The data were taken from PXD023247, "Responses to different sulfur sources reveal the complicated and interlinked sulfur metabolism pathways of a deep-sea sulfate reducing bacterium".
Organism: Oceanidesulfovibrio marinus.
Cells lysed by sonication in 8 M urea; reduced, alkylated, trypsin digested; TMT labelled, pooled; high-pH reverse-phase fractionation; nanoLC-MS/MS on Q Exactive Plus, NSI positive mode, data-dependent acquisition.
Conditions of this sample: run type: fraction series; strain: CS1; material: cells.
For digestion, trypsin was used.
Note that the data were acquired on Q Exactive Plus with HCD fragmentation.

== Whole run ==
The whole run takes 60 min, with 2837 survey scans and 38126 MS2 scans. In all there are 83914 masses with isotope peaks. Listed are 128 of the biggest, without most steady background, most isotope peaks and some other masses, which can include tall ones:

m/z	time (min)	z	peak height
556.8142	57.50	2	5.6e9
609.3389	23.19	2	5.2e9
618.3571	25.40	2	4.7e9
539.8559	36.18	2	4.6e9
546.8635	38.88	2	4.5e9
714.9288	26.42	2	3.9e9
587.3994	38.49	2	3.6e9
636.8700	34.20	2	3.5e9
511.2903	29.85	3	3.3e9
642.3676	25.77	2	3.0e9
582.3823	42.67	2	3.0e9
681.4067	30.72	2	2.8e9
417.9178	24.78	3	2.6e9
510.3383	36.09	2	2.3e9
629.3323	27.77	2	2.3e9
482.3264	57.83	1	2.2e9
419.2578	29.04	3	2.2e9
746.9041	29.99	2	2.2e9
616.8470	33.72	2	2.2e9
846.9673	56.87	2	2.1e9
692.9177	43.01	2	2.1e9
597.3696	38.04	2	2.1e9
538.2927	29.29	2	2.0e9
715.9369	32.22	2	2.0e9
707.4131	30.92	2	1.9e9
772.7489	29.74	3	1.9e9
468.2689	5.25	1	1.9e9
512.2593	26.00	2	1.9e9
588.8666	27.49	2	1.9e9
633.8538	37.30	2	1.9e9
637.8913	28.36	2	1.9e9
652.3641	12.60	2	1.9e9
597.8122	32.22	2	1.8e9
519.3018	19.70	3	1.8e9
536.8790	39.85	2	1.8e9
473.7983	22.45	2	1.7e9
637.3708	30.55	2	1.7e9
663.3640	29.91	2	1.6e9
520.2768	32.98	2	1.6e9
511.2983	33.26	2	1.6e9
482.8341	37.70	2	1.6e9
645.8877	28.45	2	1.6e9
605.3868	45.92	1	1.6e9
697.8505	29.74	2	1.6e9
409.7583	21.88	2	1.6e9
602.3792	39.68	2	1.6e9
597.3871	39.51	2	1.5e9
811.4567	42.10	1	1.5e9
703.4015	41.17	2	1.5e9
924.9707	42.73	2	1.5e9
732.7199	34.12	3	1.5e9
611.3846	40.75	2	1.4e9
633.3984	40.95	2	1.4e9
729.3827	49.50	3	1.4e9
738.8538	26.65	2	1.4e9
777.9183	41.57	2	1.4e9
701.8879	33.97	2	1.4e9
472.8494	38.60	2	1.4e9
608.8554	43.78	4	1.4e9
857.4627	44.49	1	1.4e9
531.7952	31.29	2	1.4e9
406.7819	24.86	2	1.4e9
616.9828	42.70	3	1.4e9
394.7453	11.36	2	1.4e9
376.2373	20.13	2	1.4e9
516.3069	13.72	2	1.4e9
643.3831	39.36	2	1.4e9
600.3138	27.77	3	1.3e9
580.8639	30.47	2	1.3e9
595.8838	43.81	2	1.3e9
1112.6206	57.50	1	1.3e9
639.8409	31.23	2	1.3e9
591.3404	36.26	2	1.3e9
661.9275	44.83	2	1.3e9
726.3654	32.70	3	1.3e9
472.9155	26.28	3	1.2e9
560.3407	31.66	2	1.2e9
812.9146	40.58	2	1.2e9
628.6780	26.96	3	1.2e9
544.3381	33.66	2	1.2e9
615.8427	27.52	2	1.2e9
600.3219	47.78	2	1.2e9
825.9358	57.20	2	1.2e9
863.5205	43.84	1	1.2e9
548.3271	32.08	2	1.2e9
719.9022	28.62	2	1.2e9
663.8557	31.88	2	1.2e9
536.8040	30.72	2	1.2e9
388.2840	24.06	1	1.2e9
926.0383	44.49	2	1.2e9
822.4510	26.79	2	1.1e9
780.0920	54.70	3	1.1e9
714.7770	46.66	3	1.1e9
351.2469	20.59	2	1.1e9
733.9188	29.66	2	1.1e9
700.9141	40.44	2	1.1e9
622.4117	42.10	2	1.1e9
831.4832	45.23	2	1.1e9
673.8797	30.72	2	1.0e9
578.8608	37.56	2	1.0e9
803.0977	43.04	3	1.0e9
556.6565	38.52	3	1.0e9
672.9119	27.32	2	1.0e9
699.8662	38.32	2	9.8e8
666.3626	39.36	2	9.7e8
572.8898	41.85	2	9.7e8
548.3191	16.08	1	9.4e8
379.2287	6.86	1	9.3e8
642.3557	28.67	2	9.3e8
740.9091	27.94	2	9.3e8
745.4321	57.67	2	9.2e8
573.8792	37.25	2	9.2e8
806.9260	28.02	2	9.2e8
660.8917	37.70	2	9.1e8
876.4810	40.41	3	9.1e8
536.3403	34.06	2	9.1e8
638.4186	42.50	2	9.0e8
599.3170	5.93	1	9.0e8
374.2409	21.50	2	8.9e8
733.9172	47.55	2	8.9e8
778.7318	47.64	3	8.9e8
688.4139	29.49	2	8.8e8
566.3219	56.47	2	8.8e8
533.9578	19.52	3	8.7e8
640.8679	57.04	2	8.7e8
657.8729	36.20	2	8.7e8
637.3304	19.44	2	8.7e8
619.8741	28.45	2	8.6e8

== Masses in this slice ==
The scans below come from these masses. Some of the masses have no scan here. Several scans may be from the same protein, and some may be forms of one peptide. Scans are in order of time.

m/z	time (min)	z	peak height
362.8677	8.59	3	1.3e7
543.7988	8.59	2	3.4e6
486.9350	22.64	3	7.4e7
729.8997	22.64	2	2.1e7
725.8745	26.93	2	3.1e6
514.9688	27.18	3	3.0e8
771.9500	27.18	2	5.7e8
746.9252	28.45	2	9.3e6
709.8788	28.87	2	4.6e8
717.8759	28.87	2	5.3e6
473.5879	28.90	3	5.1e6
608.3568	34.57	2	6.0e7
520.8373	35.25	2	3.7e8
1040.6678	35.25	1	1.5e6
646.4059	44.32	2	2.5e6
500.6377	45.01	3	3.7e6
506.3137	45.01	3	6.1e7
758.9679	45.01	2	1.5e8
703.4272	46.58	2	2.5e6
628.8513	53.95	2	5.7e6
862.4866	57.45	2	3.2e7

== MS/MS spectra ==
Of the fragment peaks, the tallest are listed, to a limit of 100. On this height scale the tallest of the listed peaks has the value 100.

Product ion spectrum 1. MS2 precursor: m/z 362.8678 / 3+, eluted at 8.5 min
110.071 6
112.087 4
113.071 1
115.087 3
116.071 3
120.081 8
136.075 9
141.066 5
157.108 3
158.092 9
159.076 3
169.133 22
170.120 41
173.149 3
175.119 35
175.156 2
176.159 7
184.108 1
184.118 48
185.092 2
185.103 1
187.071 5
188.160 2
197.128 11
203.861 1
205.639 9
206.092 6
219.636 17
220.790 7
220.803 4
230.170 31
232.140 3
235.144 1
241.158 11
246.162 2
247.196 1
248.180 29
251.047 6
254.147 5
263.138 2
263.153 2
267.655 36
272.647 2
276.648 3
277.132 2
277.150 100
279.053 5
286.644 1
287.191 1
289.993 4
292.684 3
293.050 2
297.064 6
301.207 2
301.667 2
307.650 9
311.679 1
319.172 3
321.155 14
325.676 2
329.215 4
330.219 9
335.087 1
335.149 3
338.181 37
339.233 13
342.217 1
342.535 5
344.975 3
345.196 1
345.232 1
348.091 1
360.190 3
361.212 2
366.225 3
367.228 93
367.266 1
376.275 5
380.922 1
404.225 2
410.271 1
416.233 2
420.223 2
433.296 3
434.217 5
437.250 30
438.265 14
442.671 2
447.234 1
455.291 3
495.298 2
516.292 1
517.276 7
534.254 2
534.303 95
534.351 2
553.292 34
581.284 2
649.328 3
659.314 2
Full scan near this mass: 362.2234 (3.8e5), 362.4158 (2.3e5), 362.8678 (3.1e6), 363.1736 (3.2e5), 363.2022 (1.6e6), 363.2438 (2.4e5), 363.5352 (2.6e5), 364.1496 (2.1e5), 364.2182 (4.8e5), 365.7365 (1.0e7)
ID: [+229.1629]-HADPVYR (high, 99%)
Annotation:
y1 175.119
y2 338.181
y3 437.250
y4 534.303
y4++ 267.655
y5 649.328
b1 367.228
b1++ 184.118
b2 438.265
b2++ 219.636
b3 553.292
b3++ 277.150
b4++ 325.676
y1-H2O 157.108
y1-NH3 158.092
y2-NH3 321.155
y3-NH3 420.223
y4-H2O 516.292
y4-NH3 517.276
a1 339.233
a2 410.271
AD-CO internal 159.076
PV-CO internal 169.133
AD internal 187.071
PV internal 197.128
VY-CO internal 235.144
VY internal 263.138
PVY internal 360.190
imm H 110.071
imm R-NH3 112.087
imm Y 136.075
cleaved tag 230.170

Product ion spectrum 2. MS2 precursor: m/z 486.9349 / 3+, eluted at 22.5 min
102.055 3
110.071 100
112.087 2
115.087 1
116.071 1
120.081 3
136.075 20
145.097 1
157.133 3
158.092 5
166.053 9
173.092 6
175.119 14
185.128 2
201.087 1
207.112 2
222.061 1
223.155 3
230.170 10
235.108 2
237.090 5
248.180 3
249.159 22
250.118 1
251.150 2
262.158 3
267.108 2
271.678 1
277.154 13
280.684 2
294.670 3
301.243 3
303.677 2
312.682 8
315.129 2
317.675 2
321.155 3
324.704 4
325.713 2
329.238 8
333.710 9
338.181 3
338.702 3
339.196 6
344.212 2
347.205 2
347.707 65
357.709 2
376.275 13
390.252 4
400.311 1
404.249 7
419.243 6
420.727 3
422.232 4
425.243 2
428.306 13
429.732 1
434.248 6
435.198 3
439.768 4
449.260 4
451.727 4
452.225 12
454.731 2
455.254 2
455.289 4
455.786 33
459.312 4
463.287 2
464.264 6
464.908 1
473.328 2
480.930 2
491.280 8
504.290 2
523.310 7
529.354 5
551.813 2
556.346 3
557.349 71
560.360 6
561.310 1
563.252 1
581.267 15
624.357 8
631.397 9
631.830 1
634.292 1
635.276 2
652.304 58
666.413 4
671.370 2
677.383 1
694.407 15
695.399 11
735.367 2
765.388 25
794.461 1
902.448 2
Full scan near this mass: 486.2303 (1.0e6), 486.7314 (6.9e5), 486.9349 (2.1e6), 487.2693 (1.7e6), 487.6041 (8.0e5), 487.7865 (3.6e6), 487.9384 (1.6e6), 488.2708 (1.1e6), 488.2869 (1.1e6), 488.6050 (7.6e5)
ID: [+229.1629]-VVEHLAENYR (high, 99%)
Annotation:
y1 175.119
y2 338.181
y3 452.225
y4 581.267
y5 652.304
y6 765.388
y7 902.448
y7++ 451.727
b1 329.238
b2 428.306
b3 557.349
b4 694.407
b4++ 347.707
b5++ 404.249
b6++ 439.768
b7++ 504.290
b8++ 561.310
y1-NH3 158.092
y2-NH3 321.155
y3-NH3 435.198
y4-H2O 563.252
y5-H2O 634.292
y5-NH3 635.276
b4-H2O++ 338.702
a1 301.243
a2 400.311
a3 529.354
a4 666.413
precursor-H2O+++ 480.930
LA-CO internal 157.133
AE-CO internal 173.092
LA internal 185.128
AE internal 201.087
HL-CO internal 223.155
HL internal 251.150
EH internal 267.108
AEN internal 315.129
imm E 102.055
imm H 110.071
imm R-NH3 112.087
imm Y 136.075
cleaved tag 230.170

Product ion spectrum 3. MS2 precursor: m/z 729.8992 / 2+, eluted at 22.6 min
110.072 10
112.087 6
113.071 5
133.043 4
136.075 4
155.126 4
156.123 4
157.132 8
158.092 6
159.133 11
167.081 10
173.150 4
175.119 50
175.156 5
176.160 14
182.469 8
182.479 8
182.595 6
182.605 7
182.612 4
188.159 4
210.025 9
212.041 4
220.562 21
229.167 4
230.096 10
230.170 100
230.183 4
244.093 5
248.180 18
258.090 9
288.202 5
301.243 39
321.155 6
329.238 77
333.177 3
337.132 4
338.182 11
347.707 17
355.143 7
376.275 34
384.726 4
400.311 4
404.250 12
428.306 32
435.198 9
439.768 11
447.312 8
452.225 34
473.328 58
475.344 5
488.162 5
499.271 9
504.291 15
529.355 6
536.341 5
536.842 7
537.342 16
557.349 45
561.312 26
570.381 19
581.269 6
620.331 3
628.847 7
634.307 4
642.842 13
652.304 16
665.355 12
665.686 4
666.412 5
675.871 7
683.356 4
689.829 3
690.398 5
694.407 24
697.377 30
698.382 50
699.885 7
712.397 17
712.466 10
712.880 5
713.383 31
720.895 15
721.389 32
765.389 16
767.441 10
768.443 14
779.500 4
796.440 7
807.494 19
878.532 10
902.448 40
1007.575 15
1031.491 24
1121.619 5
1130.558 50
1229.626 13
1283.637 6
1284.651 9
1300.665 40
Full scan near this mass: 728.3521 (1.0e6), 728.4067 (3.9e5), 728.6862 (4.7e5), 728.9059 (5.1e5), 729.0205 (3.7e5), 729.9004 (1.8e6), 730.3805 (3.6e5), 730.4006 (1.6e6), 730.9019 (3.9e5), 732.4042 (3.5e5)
Same neutral mass as scan 2, at another charge and at about the same time. Recurring here: scan 2's b8++, y1, y2, y3, y4, y5, y6 and y7.
ID: [+229.1629]-VVEHLAENYR (high, 99%)
Annotation:
y1 175.119
y2 338.182
y3 452.225
y4 581.269
y5 652.304
y6 765.389
y7 902.448
y8 1031.491
y9 1130.558
b1 329.238
b2 428.306
b3 557.349
b4 694.407
b5 807.494
b5++ 404.250
b6 878.532
b6++ 439.768
b7 1007.575
b7++ 504.291
b8 1121.619
b8++ 561.312
b9++ 642.842
y1-NH3 158.092
y2-NH3 321.155
y3-NH3 435.198
a1 301.243
a2 400.311
a3 529.355
a4 666.412
a5 779.500
precursor-H2O++ 720.895
precursor-NH3++ 721.389
EN internal 244.093
imm H 110.072
imm R-NH3 112.087
imm Y 136.075
cleaved tag 230.170

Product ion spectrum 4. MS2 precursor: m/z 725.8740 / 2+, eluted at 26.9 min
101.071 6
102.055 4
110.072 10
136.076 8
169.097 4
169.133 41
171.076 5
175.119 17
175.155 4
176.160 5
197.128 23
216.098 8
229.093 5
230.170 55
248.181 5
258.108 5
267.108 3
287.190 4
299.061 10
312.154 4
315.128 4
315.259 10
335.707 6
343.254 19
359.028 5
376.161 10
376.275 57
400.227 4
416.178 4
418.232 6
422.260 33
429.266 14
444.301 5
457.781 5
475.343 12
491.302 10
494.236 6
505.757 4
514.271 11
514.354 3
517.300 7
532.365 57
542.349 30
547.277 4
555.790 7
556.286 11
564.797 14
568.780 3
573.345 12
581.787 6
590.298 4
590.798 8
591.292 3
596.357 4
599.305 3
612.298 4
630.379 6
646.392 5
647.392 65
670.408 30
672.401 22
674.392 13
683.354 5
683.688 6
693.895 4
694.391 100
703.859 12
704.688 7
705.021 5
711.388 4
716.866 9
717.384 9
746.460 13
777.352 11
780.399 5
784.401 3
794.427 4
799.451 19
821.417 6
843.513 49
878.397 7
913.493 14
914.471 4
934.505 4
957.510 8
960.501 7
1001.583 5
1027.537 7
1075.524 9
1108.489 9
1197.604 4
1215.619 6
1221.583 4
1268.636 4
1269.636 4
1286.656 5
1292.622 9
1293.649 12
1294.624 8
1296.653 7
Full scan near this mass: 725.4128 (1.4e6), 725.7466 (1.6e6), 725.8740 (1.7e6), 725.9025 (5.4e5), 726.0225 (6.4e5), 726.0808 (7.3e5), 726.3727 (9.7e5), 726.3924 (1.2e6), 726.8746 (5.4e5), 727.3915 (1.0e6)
ID: [+229.1629]-LTETPGETW[+31.9898]R (low, 40%)
Annotation:
y1 175.119
y3 494.236
y6 777.352
y7 878.397
y9 1108.489
b1 343.254
b2 444.301
b3 573.345
b4 674.392
b7 957.510
y2-NH3 376.161
a1 315.259
a4 646.392
precursor-H2O++ 716.866
imm E 102.055
cleaved tag 230.170

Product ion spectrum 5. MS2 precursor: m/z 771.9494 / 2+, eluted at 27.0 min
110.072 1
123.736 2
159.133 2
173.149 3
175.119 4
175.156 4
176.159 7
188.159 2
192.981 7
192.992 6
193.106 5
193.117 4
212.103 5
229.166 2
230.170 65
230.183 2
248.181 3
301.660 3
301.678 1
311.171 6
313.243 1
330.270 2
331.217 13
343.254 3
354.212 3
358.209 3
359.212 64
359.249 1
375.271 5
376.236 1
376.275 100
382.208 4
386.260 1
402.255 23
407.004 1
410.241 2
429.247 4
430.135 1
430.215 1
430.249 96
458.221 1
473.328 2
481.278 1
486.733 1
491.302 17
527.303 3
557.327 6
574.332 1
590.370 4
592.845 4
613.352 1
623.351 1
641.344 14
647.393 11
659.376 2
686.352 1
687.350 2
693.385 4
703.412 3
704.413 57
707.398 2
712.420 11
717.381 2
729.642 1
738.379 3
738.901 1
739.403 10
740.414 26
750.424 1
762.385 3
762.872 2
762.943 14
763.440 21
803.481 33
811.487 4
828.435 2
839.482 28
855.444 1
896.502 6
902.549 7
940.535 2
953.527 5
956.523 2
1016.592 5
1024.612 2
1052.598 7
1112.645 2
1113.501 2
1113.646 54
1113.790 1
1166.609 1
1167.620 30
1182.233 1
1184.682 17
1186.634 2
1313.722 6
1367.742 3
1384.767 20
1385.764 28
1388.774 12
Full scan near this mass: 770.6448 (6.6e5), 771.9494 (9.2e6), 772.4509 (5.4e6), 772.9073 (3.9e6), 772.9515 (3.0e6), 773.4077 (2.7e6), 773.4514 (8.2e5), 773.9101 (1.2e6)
ID: [+229.1629]-EAPNVVGGVDK[+229.1629] (high, 99%)
Annotation:
y1 376.275
y2 491.302
y3 590.370
y4 647.393
y5 704.413
y6 803.481
y7 902.549
y8 1016.592
y9 1113.646
y9++ 557.327
y10 1184.682
y10++ 592.845
b1 359.212
b2 430.249
b3 527.303
b4 641.344
b5 740.414
b6 839.482
b7 896.502
b8 953.527
b9 1052.598
b10 1167.620
y1-NH3 359.249
a1 331.217
a2 402.255
a4 613.352
a5 712.420
a6 811.487
precursor-H2O++ 762.943
precursor-NH3++ 763.440
PN internal 212.103
PNV internal 311.171
APNV internal 382.208
PNVV internal 410.241
cleaved tag 230.170

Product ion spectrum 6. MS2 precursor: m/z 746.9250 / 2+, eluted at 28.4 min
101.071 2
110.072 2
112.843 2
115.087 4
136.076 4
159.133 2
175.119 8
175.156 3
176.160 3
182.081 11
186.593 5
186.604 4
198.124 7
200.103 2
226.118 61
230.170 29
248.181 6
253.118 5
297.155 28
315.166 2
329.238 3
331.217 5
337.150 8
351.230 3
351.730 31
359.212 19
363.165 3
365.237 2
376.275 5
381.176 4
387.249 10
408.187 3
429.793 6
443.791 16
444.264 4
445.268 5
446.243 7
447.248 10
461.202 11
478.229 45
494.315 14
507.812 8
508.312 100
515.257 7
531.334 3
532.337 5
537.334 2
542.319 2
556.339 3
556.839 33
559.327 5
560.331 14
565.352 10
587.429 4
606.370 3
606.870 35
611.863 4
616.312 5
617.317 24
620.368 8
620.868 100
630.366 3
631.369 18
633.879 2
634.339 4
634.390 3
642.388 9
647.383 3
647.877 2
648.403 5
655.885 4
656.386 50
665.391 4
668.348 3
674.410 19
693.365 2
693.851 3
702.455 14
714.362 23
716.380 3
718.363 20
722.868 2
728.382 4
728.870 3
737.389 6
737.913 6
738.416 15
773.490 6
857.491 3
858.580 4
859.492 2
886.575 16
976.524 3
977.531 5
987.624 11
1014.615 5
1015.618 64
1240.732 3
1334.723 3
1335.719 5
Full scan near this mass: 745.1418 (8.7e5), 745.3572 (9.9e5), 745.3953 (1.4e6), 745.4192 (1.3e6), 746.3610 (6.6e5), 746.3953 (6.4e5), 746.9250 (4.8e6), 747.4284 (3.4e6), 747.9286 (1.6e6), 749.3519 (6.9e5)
ID: [+229.1629]-K[+229.1629]DALEPQAY (high, 99%)
Annotation:
y1 182.081
y2 253.118
y3 381.176
y4 478.229
b1 587.429
b2 702.455
b3 773.490
b4 886.575
b4++ 443.791
b5 1015.618
b5++ 508.312
b6++ 556.839
b7 1240.732
b7++ 620.868
b8++ 656.386
y3-H2O 363.165
y4-NH3 461.202
b7-H2O++ 611.863
b8-H2O++ 647.383
b8-NH3++ 647.877
a4 858.580
a5 987.624
precursor-H2O++ 737.913
precursor-NH3++ 738.416
PQ-CO internal 198.124
QA internal 200.103
PQ internal 226.118
PQA internal 297.155
imm Q 101.071
imm Y 136.076
cleaved tag 230.170

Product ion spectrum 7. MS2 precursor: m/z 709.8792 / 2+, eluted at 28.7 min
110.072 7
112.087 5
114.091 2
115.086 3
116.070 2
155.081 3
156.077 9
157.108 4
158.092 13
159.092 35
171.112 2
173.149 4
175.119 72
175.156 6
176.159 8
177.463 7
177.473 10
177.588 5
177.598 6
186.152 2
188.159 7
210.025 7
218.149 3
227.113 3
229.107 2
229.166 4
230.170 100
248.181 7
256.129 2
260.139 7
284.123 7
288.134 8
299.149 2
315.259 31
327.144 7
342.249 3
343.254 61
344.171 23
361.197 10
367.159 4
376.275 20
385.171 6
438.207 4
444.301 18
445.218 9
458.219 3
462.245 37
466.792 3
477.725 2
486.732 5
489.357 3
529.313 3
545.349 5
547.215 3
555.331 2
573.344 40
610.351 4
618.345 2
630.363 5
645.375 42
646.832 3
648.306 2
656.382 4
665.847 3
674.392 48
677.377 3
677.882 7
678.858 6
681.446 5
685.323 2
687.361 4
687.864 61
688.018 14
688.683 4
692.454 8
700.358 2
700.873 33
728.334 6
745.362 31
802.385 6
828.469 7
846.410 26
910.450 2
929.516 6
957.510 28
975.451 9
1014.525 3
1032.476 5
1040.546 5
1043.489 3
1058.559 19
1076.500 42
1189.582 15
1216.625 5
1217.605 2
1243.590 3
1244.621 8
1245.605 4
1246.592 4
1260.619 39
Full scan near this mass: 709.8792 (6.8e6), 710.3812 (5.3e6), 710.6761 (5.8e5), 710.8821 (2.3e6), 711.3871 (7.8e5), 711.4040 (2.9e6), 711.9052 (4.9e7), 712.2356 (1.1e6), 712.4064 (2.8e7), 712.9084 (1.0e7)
ID: [+229.1629]-LTETPGETWR (high, 99%)
Annotation:
y1 175.119
y2 361.197
y3 462.245
y5 648.306
y6 745.362
y7 846.410
y8 975.451
y9 1076.500
b1 343.254
b2 444.301
b3 573.344
b4 674.392
b6 828.469
b7 957.510
b8 1058.559
y1-H2O 157.108
y1-NH3 158.092
y2-NH3 344.171
y3-NH3 445.218
y6-NH3 728.334
b3-H2O 555.331
b4-H2O 656.382
b8-H2O 1040.546
a1 315.259
a3 545.349
a7 929.516
precursor-H2O++ 700.873
PG internal 155.081
TPG internal 256.129
TW-CO internal 260.139
PGE internal 284.123
TW internal 288.134
ETPG internal 385.171
imm R-NH3 112.087
imm W 159.092
cleaved tag 230.170

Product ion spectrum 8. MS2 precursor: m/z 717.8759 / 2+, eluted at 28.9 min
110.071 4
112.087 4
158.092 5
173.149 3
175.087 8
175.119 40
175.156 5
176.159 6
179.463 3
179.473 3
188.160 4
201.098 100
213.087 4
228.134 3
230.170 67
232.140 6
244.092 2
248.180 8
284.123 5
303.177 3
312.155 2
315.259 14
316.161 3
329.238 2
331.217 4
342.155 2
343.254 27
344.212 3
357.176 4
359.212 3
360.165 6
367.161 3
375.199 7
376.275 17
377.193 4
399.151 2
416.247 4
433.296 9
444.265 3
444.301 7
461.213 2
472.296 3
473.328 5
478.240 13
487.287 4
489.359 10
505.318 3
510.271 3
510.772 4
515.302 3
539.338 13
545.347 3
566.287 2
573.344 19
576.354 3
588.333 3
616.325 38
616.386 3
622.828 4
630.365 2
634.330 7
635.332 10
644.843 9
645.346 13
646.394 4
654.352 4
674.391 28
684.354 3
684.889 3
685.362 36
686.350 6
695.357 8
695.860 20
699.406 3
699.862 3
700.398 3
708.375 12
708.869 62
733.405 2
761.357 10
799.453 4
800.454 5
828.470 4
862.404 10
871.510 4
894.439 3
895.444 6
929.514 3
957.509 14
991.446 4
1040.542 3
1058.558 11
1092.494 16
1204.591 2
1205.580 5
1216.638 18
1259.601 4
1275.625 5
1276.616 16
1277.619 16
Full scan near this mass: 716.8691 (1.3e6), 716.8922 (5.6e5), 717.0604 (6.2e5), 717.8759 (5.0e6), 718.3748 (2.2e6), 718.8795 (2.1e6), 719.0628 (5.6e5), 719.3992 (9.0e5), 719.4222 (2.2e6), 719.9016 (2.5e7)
Against scan 7, this peptide measures about 15.99 Da heavier. Recurring here: scan 7's b1, b2, b3, b4, b6, b7, b8 and y1. Moved by the same mass: that scan's y2 to 377.193, y3 to 478.240, y6 to 761.357, y7 to 862.404, y8 to 991.446.
ID: [+229.1629]-LTETPGETW[+15.9949]R (fairly high, 90%)
Annotation:
y1 175.119
y2 377.193
y3 478.240
y6 761.357
y7 862.404
y8 991.446
y9 1092.494
b1 343.254
b2 444.301
b3 573.344
b4 674.391
b6 828.470
b7 957.509
b8 1058.558
y1-NH3 158.092
y2-NH3 360.165
y3-NH3 461.213
b8-H2O 1040.542
a1 315.259
a3 545.347
a4 646.394
a7 929.514
precursor-H2O++ 708.869
PGE internal 284.123
imm R-NH3 112.087
cleaved tag 230.170

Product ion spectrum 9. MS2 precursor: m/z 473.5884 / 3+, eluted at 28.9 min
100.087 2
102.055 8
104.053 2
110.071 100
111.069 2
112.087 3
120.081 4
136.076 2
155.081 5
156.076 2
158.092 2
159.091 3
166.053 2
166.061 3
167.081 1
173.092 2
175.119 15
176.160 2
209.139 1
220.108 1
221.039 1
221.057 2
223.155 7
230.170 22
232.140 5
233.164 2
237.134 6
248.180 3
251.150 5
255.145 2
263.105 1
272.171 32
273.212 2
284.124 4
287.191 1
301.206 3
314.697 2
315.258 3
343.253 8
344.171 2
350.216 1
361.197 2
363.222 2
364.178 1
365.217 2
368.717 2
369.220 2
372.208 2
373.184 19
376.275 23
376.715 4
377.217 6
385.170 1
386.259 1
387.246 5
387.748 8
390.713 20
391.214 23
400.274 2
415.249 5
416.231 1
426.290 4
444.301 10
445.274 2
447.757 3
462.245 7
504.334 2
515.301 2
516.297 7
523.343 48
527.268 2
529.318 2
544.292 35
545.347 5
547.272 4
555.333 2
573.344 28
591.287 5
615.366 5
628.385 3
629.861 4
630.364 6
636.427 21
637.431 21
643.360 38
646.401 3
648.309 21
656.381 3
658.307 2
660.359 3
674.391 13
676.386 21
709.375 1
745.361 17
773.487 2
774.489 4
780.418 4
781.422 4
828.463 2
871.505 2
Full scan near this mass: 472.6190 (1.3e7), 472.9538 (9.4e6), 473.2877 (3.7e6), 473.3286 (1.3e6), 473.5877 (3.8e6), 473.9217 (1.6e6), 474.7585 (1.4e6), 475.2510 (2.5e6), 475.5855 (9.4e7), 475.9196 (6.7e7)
Same neutral mass as scan 7, in a different charge state and at about the same time. Shared peaks include scan 7's b3, b4, b6, y1, y2, y3, y5 and y6.
ID: [+229.1629]-LTETPGETWR (high, 99%)
Annotation:
y1 175.119
y2 361.197
y3 462.245
y4 591.287
y5 648.309
y6 745.361
y6++ 373.184
b1 343.253
b2 444.301
b3 573.344
b4 674.391
b6 828.463
y1-NH3 158.092
y2-NH3 344.171
y6-H2O++ 364.178
b2-H2O 426.290
b3-H2O 555.333
b4-H2O 656.381
a1 315.258
a3 545.347
PGE internal 284.124
ETPG internal 385.170
imm E 102.055
imm R-NH3 112.087
imm W 159.091
cleaved tag 230.170
Probable second peptide in the scan: [+229.1629]-ANEVHIFK[+229.1629] (3+), giving y1 376.275, b2 415.249, y2 523.343, b3 544.292, y3 636.427, b4 643.360, y4 773.487, b5 780.418

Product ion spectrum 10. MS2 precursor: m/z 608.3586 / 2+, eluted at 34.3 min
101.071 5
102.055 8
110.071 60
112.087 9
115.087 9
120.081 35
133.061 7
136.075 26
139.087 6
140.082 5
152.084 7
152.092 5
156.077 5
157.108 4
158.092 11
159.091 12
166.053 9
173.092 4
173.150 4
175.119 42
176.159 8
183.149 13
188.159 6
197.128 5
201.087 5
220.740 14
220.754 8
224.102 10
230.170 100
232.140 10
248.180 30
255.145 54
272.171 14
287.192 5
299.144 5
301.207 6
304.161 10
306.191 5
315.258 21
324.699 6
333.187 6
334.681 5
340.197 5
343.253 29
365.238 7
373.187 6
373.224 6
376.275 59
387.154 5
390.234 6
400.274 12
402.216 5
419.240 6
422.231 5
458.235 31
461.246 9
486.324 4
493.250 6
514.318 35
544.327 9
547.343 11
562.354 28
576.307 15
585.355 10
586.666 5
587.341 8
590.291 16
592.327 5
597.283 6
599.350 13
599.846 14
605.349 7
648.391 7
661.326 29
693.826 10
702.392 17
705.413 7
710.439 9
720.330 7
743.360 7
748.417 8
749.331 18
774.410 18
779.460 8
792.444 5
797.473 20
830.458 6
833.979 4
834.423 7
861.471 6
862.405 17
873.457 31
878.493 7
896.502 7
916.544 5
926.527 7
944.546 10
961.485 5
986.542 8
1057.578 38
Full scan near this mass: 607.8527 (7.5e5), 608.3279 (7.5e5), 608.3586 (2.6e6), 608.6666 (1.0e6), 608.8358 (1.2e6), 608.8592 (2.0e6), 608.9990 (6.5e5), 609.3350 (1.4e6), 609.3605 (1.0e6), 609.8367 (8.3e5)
ID: [+229.1629]-IGNPVSFPR (high, 99%)
Annotation:
y1 175.119
y2 272.171
y3 419.240
y6 702.392
y8 873.457
b1 343.253
b2 400.274
b3 514.318
b5 710.439
b6 797.473
b7 944.546
y1-H2O 157.108
y1-NH3 158.092
y2-NH3 255.145
y3-NH3 402.216
b6-H2O 779.460
b7-H2O 926.527
a1 315.258
a3 486.324
a7 916.544
precursor-H2O++ 599.350
precursor-NH3++ 599.846
imm R-NH3 112.087
imm F 120.081
cleaved tag 230.170

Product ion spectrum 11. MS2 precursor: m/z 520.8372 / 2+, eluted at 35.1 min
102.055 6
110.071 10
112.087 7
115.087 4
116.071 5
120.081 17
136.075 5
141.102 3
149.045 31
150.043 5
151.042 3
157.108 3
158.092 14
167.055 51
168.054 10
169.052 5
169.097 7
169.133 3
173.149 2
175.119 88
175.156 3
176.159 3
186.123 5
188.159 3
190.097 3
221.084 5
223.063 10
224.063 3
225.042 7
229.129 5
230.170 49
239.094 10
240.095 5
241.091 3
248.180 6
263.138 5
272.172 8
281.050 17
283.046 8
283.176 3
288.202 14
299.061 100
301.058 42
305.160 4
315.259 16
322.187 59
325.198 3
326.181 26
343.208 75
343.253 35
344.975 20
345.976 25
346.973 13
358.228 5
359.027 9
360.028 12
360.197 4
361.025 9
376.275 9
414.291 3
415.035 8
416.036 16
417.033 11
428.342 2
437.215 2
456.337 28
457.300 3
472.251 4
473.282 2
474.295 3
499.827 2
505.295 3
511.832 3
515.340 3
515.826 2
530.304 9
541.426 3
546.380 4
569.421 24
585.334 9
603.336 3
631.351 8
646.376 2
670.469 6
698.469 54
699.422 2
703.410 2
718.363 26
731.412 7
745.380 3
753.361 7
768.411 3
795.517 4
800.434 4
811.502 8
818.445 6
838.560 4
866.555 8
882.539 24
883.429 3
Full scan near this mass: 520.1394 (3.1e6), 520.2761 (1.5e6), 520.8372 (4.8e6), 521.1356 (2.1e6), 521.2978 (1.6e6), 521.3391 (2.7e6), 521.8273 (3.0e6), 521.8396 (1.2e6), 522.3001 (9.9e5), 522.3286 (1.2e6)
ID: [+229.1629]-LLIEPAR (high, 99%)
Annotation:
y1 175.119
y3 343.208
y4 472.251
y5 585.334
b1 343.253
b2 456.337
b3 569.421
b4 698.469
b5 795.517
b6 866.555
y1-H2O 157.108
y1-NH3 158.092
y2-NH3 229.129
y3-H2O 325.198
y3-NH3 326.181
a1 315.259
a2 428.342
a3 541.426
a4 670.469
a6 838.560
precursor-H2O++ 511.832
imm E 102.055
imm R-NH3 112.087
cleaved tag 230.170

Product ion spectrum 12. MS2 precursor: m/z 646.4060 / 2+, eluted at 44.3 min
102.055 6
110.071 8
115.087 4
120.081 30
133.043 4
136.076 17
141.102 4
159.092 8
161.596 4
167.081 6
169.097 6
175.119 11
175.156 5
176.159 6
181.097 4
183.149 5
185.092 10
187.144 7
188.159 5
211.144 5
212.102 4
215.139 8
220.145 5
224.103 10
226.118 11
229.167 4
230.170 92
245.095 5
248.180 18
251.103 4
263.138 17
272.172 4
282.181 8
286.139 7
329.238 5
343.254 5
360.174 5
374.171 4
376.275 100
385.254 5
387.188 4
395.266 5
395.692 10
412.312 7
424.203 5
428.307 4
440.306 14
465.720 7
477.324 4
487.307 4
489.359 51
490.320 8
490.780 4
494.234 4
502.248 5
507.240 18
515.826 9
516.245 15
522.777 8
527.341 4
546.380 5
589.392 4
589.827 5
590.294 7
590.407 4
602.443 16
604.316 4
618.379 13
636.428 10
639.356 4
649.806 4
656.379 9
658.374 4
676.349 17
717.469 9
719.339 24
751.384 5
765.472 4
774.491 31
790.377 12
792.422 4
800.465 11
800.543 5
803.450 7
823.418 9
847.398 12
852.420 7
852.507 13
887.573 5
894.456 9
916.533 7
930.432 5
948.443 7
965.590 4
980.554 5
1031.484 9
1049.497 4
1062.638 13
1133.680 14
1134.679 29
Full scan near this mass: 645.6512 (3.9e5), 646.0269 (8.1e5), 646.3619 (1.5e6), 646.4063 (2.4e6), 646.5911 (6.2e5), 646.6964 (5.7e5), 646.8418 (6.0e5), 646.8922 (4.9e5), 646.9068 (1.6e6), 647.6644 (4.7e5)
ID: [+229.1629]-PISEFIK[+229.1629] (high, 99%)
Annotation:
y1 376.275
y2 489.359
y3 636.428
y4 765.472
y5 852.507
y6 965.590
b2 440.306
b3 527.341
b4 656.379
b5 803.450
b6 916.533
a2 412.312
imm E 102.055
imm F 120.081
cleaved tag 230.170

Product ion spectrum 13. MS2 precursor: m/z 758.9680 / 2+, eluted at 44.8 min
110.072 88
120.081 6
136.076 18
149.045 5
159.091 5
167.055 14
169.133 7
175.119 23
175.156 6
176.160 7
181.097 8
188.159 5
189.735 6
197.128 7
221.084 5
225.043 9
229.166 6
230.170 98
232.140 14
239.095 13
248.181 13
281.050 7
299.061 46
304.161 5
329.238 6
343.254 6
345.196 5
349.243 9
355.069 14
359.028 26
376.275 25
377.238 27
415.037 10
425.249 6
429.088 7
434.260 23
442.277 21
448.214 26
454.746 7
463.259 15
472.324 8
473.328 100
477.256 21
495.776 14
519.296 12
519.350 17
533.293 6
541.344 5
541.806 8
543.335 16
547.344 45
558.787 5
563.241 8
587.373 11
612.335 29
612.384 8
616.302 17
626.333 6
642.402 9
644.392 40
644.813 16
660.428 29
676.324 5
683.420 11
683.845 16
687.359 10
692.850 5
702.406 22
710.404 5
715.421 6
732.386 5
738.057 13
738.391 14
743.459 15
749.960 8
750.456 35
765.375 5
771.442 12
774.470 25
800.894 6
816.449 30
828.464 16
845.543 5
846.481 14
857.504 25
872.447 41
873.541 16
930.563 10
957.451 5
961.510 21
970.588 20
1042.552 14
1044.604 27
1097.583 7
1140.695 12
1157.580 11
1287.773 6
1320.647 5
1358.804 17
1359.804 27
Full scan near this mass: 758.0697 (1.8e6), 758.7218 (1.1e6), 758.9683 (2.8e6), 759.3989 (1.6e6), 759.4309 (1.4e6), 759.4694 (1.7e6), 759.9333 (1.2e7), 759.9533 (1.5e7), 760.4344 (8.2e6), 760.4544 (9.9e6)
ID: [+229.1629]-FGIINVGNPK[+229.1629] (high, 99%)
Annotation:
y1 376.275
y2 473.328
y3 587.373
y4 644.392
y5 743.459
y6 857.504
y7 970.588
y9 1140.695
b1 377.238
b2 434.260
b3 547.344
b4 660.428
b5 774.470
b6 873.541
b7 930.563
b8 1044.604
a1 349.243
a3 519.350
a6 845.543
precursor-H2O++ 749.960
precursor-NH3++ 750.456
imm F 120.081
cleaved tag 230.170

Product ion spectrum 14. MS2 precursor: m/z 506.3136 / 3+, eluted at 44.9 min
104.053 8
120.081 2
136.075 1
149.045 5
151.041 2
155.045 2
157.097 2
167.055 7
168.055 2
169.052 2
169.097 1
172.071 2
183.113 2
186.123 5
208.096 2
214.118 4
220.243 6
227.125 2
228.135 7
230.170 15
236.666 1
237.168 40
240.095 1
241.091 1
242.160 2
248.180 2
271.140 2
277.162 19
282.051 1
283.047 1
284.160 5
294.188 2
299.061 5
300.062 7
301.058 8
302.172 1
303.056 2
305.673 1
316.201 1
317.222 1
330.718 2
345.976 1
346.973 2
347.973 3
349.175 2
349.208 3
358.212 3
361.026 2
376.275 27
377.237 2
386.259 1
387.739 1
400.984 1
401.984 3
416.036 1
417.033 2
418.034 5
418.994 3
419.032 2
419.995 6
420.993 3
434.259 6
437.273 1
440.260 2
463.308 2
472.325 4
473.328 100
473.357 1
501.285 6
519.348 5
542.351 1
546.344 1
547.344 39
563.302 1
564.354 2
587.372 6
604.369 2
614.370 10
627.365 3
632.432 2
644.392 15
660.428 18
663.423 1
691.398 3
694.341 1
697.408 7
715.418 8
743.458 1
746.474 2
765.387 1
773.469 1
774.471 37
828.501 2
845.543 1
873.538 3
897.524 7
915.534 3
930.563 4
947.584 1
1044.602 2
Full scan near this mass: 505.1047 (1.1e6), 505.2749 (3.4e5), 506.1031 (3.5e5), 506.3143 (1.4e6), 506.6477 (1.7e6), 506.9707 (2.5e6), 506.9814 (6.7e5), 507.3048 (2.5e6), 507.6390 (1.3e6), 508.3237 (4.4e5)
The same neutral mass as scan 13, in a different charge state and at about the same time. The peaks in common include that scan's b6, b7, b8, y1, y2, y3, y4 and y5.
ID: [+229.1629]-FGIINVGNPK[+229.1629] (high, 99%)
Annotation:
y1 376.275
y2 473.328
y2++ 237.168
y3 587.372
y3++ 294.188
y4 644.392
y5 743.458
b1 377.237
b2 434.259
b3 547.344
b4 660.428
b5 774.471
b6 873.538
b7 930.563
b8 1044.602
y4-NH3 627.365
a3 519.348
a4 632.432
a5 746.474
a6 845.543
VG internal 157.097
GN internal 172.071
NV-CO internal 186.123
NV internal 214.118
IN internal 228.135
NVG internal 271.140
imm F 120.081
cleaved tag 230.170
Probable second peptide in the scan: [+229.1629]-DGVLTLSMPK[+229.1629] (3+), giving b3 501.285, y3 604.369, b4 614.370, y4 691.398, b5 715.418, b6 828.501, b7 915.534

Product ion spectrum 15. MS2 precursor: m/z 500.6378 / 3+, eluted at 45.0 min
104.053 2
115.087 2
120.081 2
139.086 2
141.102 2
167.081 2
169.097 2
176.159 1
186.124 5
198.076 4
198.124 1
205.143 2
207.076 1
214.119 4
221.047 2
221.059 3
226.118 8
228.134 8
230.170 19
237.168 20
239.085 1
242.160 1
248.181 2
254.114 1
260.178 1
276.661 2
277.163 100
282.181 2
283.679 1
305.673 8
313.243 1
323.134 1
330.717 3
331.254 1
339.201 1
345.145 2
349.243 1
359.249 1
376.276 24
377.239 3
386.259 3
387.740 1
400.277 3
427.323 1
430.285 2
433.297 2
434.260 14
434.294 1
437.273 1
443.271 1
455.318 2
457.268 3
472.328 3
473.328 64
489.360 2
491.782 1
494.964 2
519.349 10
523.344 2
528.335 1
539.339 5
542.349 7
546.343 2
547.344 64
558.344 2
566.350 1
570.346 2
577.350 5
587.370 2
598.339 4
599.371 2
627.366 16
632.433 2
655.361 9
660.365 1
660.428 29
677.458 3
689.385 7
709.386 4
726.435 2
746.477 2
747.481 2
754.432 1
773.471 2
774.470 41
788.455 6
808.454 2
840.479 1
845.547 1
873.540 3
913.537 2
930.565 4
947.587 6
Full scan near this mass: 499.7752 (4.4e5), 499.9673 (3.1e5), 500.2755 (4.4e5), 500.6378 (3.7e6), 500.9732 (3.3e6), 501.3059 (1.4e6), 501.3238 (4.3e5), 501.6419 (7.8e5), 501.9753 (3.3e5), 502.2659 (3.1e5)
Relative to scan 14, the neutral mass is about 17.03 Da lighter. The peaks in common include scan 14's b3, b4, b5, b6, b7, y1, y2 and y2++. Shifted by that mass: scan 14's y3 to 570.346, y4 to 627.366, y5 to 726.435.
ID: [+229.1629]-FGIINVGN[-17.0265]PK[+229.1629] (low, 60%)
Annotation:
y1 376.276
y2 473.328
y2++ 237.168
y3 570.346
y4 627.366
y5 726.435
y6 840.479
b1 377.239
b2 434.260
b3 547.344
b4 660.428
b5 774.470
b6 873.540
b7 930.565
y1-NH3 359.249
y2-H2O 455.318
y3-NH3++ 277.163
y4-NH3++ 305.673
b7-NH3 913.537
a1 349.243
a3 519.349
a4 632.433
a5 746.477
a6 845.547
precursor-NH3+++ 494.964
NV-CO internal 186.124
NV internal 214.119
IN internal 228.134
VGN[-17.0265] internal 254.114
imm F 120.081
cleaved tag 230.170

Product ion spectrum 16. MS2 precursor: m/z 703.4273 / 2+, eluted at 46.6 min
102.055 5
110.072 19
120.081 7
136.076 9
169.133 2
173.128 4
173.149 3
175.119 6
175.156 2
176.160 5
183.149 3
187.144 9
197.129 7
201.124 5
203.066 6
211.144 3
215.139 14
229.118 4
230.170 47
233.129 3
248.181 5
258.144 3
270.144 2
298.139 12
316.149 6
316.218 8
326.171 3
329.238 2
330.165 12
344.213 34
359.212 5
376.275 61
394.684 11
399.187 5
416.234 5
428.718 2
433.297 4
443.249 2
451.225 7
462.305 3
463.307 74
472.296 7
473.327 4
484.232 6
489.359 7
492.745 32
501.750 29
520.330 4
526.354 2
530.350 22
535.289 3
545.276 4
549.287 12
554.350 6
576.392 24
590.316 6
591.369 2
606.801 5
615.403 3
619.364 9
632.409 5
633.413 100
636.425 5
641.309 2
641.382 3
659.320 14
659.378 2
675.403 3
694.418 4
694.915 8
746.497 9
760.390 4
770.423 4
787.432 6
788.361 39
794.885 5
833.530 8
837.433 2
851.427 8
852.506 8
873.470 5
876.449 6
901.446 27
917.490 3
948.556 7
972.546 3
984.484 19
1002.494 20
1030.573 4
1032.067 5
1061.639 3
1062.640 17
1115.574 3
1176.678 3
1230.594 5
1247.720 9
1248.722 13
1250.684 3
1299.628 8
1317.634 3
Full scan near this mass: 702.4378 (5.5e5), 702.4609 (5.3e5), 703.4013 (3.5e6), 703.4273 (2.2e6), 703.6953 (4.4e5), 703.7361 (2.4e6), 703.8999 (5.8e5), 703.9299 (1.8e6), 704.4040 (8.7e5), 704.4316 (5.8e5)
Relative to scan 12, this peptide measures about 114.04 Da heavier. Recurring here: that scan's y1, y2, y3 and y5. Shifted by that mass: that scan's b2 to 554.350 (b3 here), b3 to 641.382 (b4 here), b4 to 770.423 (b5 here), b5 to 917.490 (b6 here), b6 to 1030.573 (b7 here).
ID: [+229.1629]-NPISEFIK[+229.1629] (high, 99%)
Annotation:
y1 376.275
y2 489.359
y3 636.425
y5 852.506
y7 1062.640
b1 344.213
b3 554.350
b4 641.382
b5 770.423
b6 917.490
b7 1030.573
y6-NH3 948.556
a1 316.218
a3 526.354
precursor-H2O++ 694.418
precursor-NH3++ 694.915
imm E 102.055
imm F 120.081
cleaved tag 230.170

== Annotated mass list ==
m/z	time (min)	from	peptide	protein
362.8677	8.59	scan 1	[+229.1629]-HADPVYR	thrC
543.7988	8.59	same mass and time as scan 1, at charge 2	[+229.1629]-HADPVYR	thrC
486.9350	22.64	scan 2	[+229.1629]-VVEHLAENYR	thrC
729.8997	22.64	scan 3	[+229.1629]-VVEHLAENYR	thrC
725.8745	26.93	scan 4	[+229.1629]-LTETPGETW[+31.9898]R (only a guess)	thrC, if the peptide is right
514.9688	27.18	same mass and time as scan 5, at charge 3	[+229.1629]-EAPNVVGGVDK[+229.1629]	nuoB
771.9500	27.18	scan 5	[+229.1629]-EAPNVVGGVDK[+229.1629]	nuoB
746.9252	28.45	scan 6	[+229.1629]-K[+229.1629]DALEPQAY	thrC
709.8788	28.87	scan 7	[+229.1629]-LTETPGETWR	thrC
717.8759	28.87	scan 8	[+229.1629]-LTETPGETW[+15.9949]R	thrC
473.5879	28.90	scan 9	[+229.1629]-LTETPGETWR	thrC
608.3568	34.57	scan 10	[+229.1629]-IGNPVSFPR	thrC
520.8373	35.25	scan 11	[+229.1629]-LLIEPAR	thrC
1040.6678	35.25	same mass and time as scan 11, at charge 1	[+229.1629]-LLIEPAR	thrC
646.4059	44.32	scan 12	[+229.1629]-PISEFIK[+229.1629]	nuoB
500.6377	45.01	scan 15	[+229.1629]-FGIINVGN[-17.0265]PK[+229.1629] (uncertain)	nuoB, if the peptide is right
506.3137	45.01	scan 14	[+229.1629]-FGIINVGNPK[+229.1629]	nuoB
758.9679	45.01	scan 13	[+229.1629]-FGIINVGNPK[+229.1629]	nuoB
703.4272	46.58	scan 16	[+229.1629]-NPISEFIK[+229.1629]	nuoB
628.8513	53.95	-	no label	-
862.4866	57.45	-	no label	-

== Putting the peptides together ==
- Scans 1, 2, 3, 6, 7, 8, 9, 10 and 11: 6 peptides of Threonine synthase (thrC, A0A6P1ZHD2). These scans cover residues 38-47, 206-215, 289-295, 322-330 and 438-453 of its 471 residues. Scan 4 may belong here too.
- Scans 5, 12, 13, 14 and 16: 4 peptides of NADH-quinone oxidoreductase subunit NuoB (nuoB, A0A6M4X5I3). These scans cover residues 2-9, 46-55 and 102-112 of its 147 residues. Scan 15 may belong here too.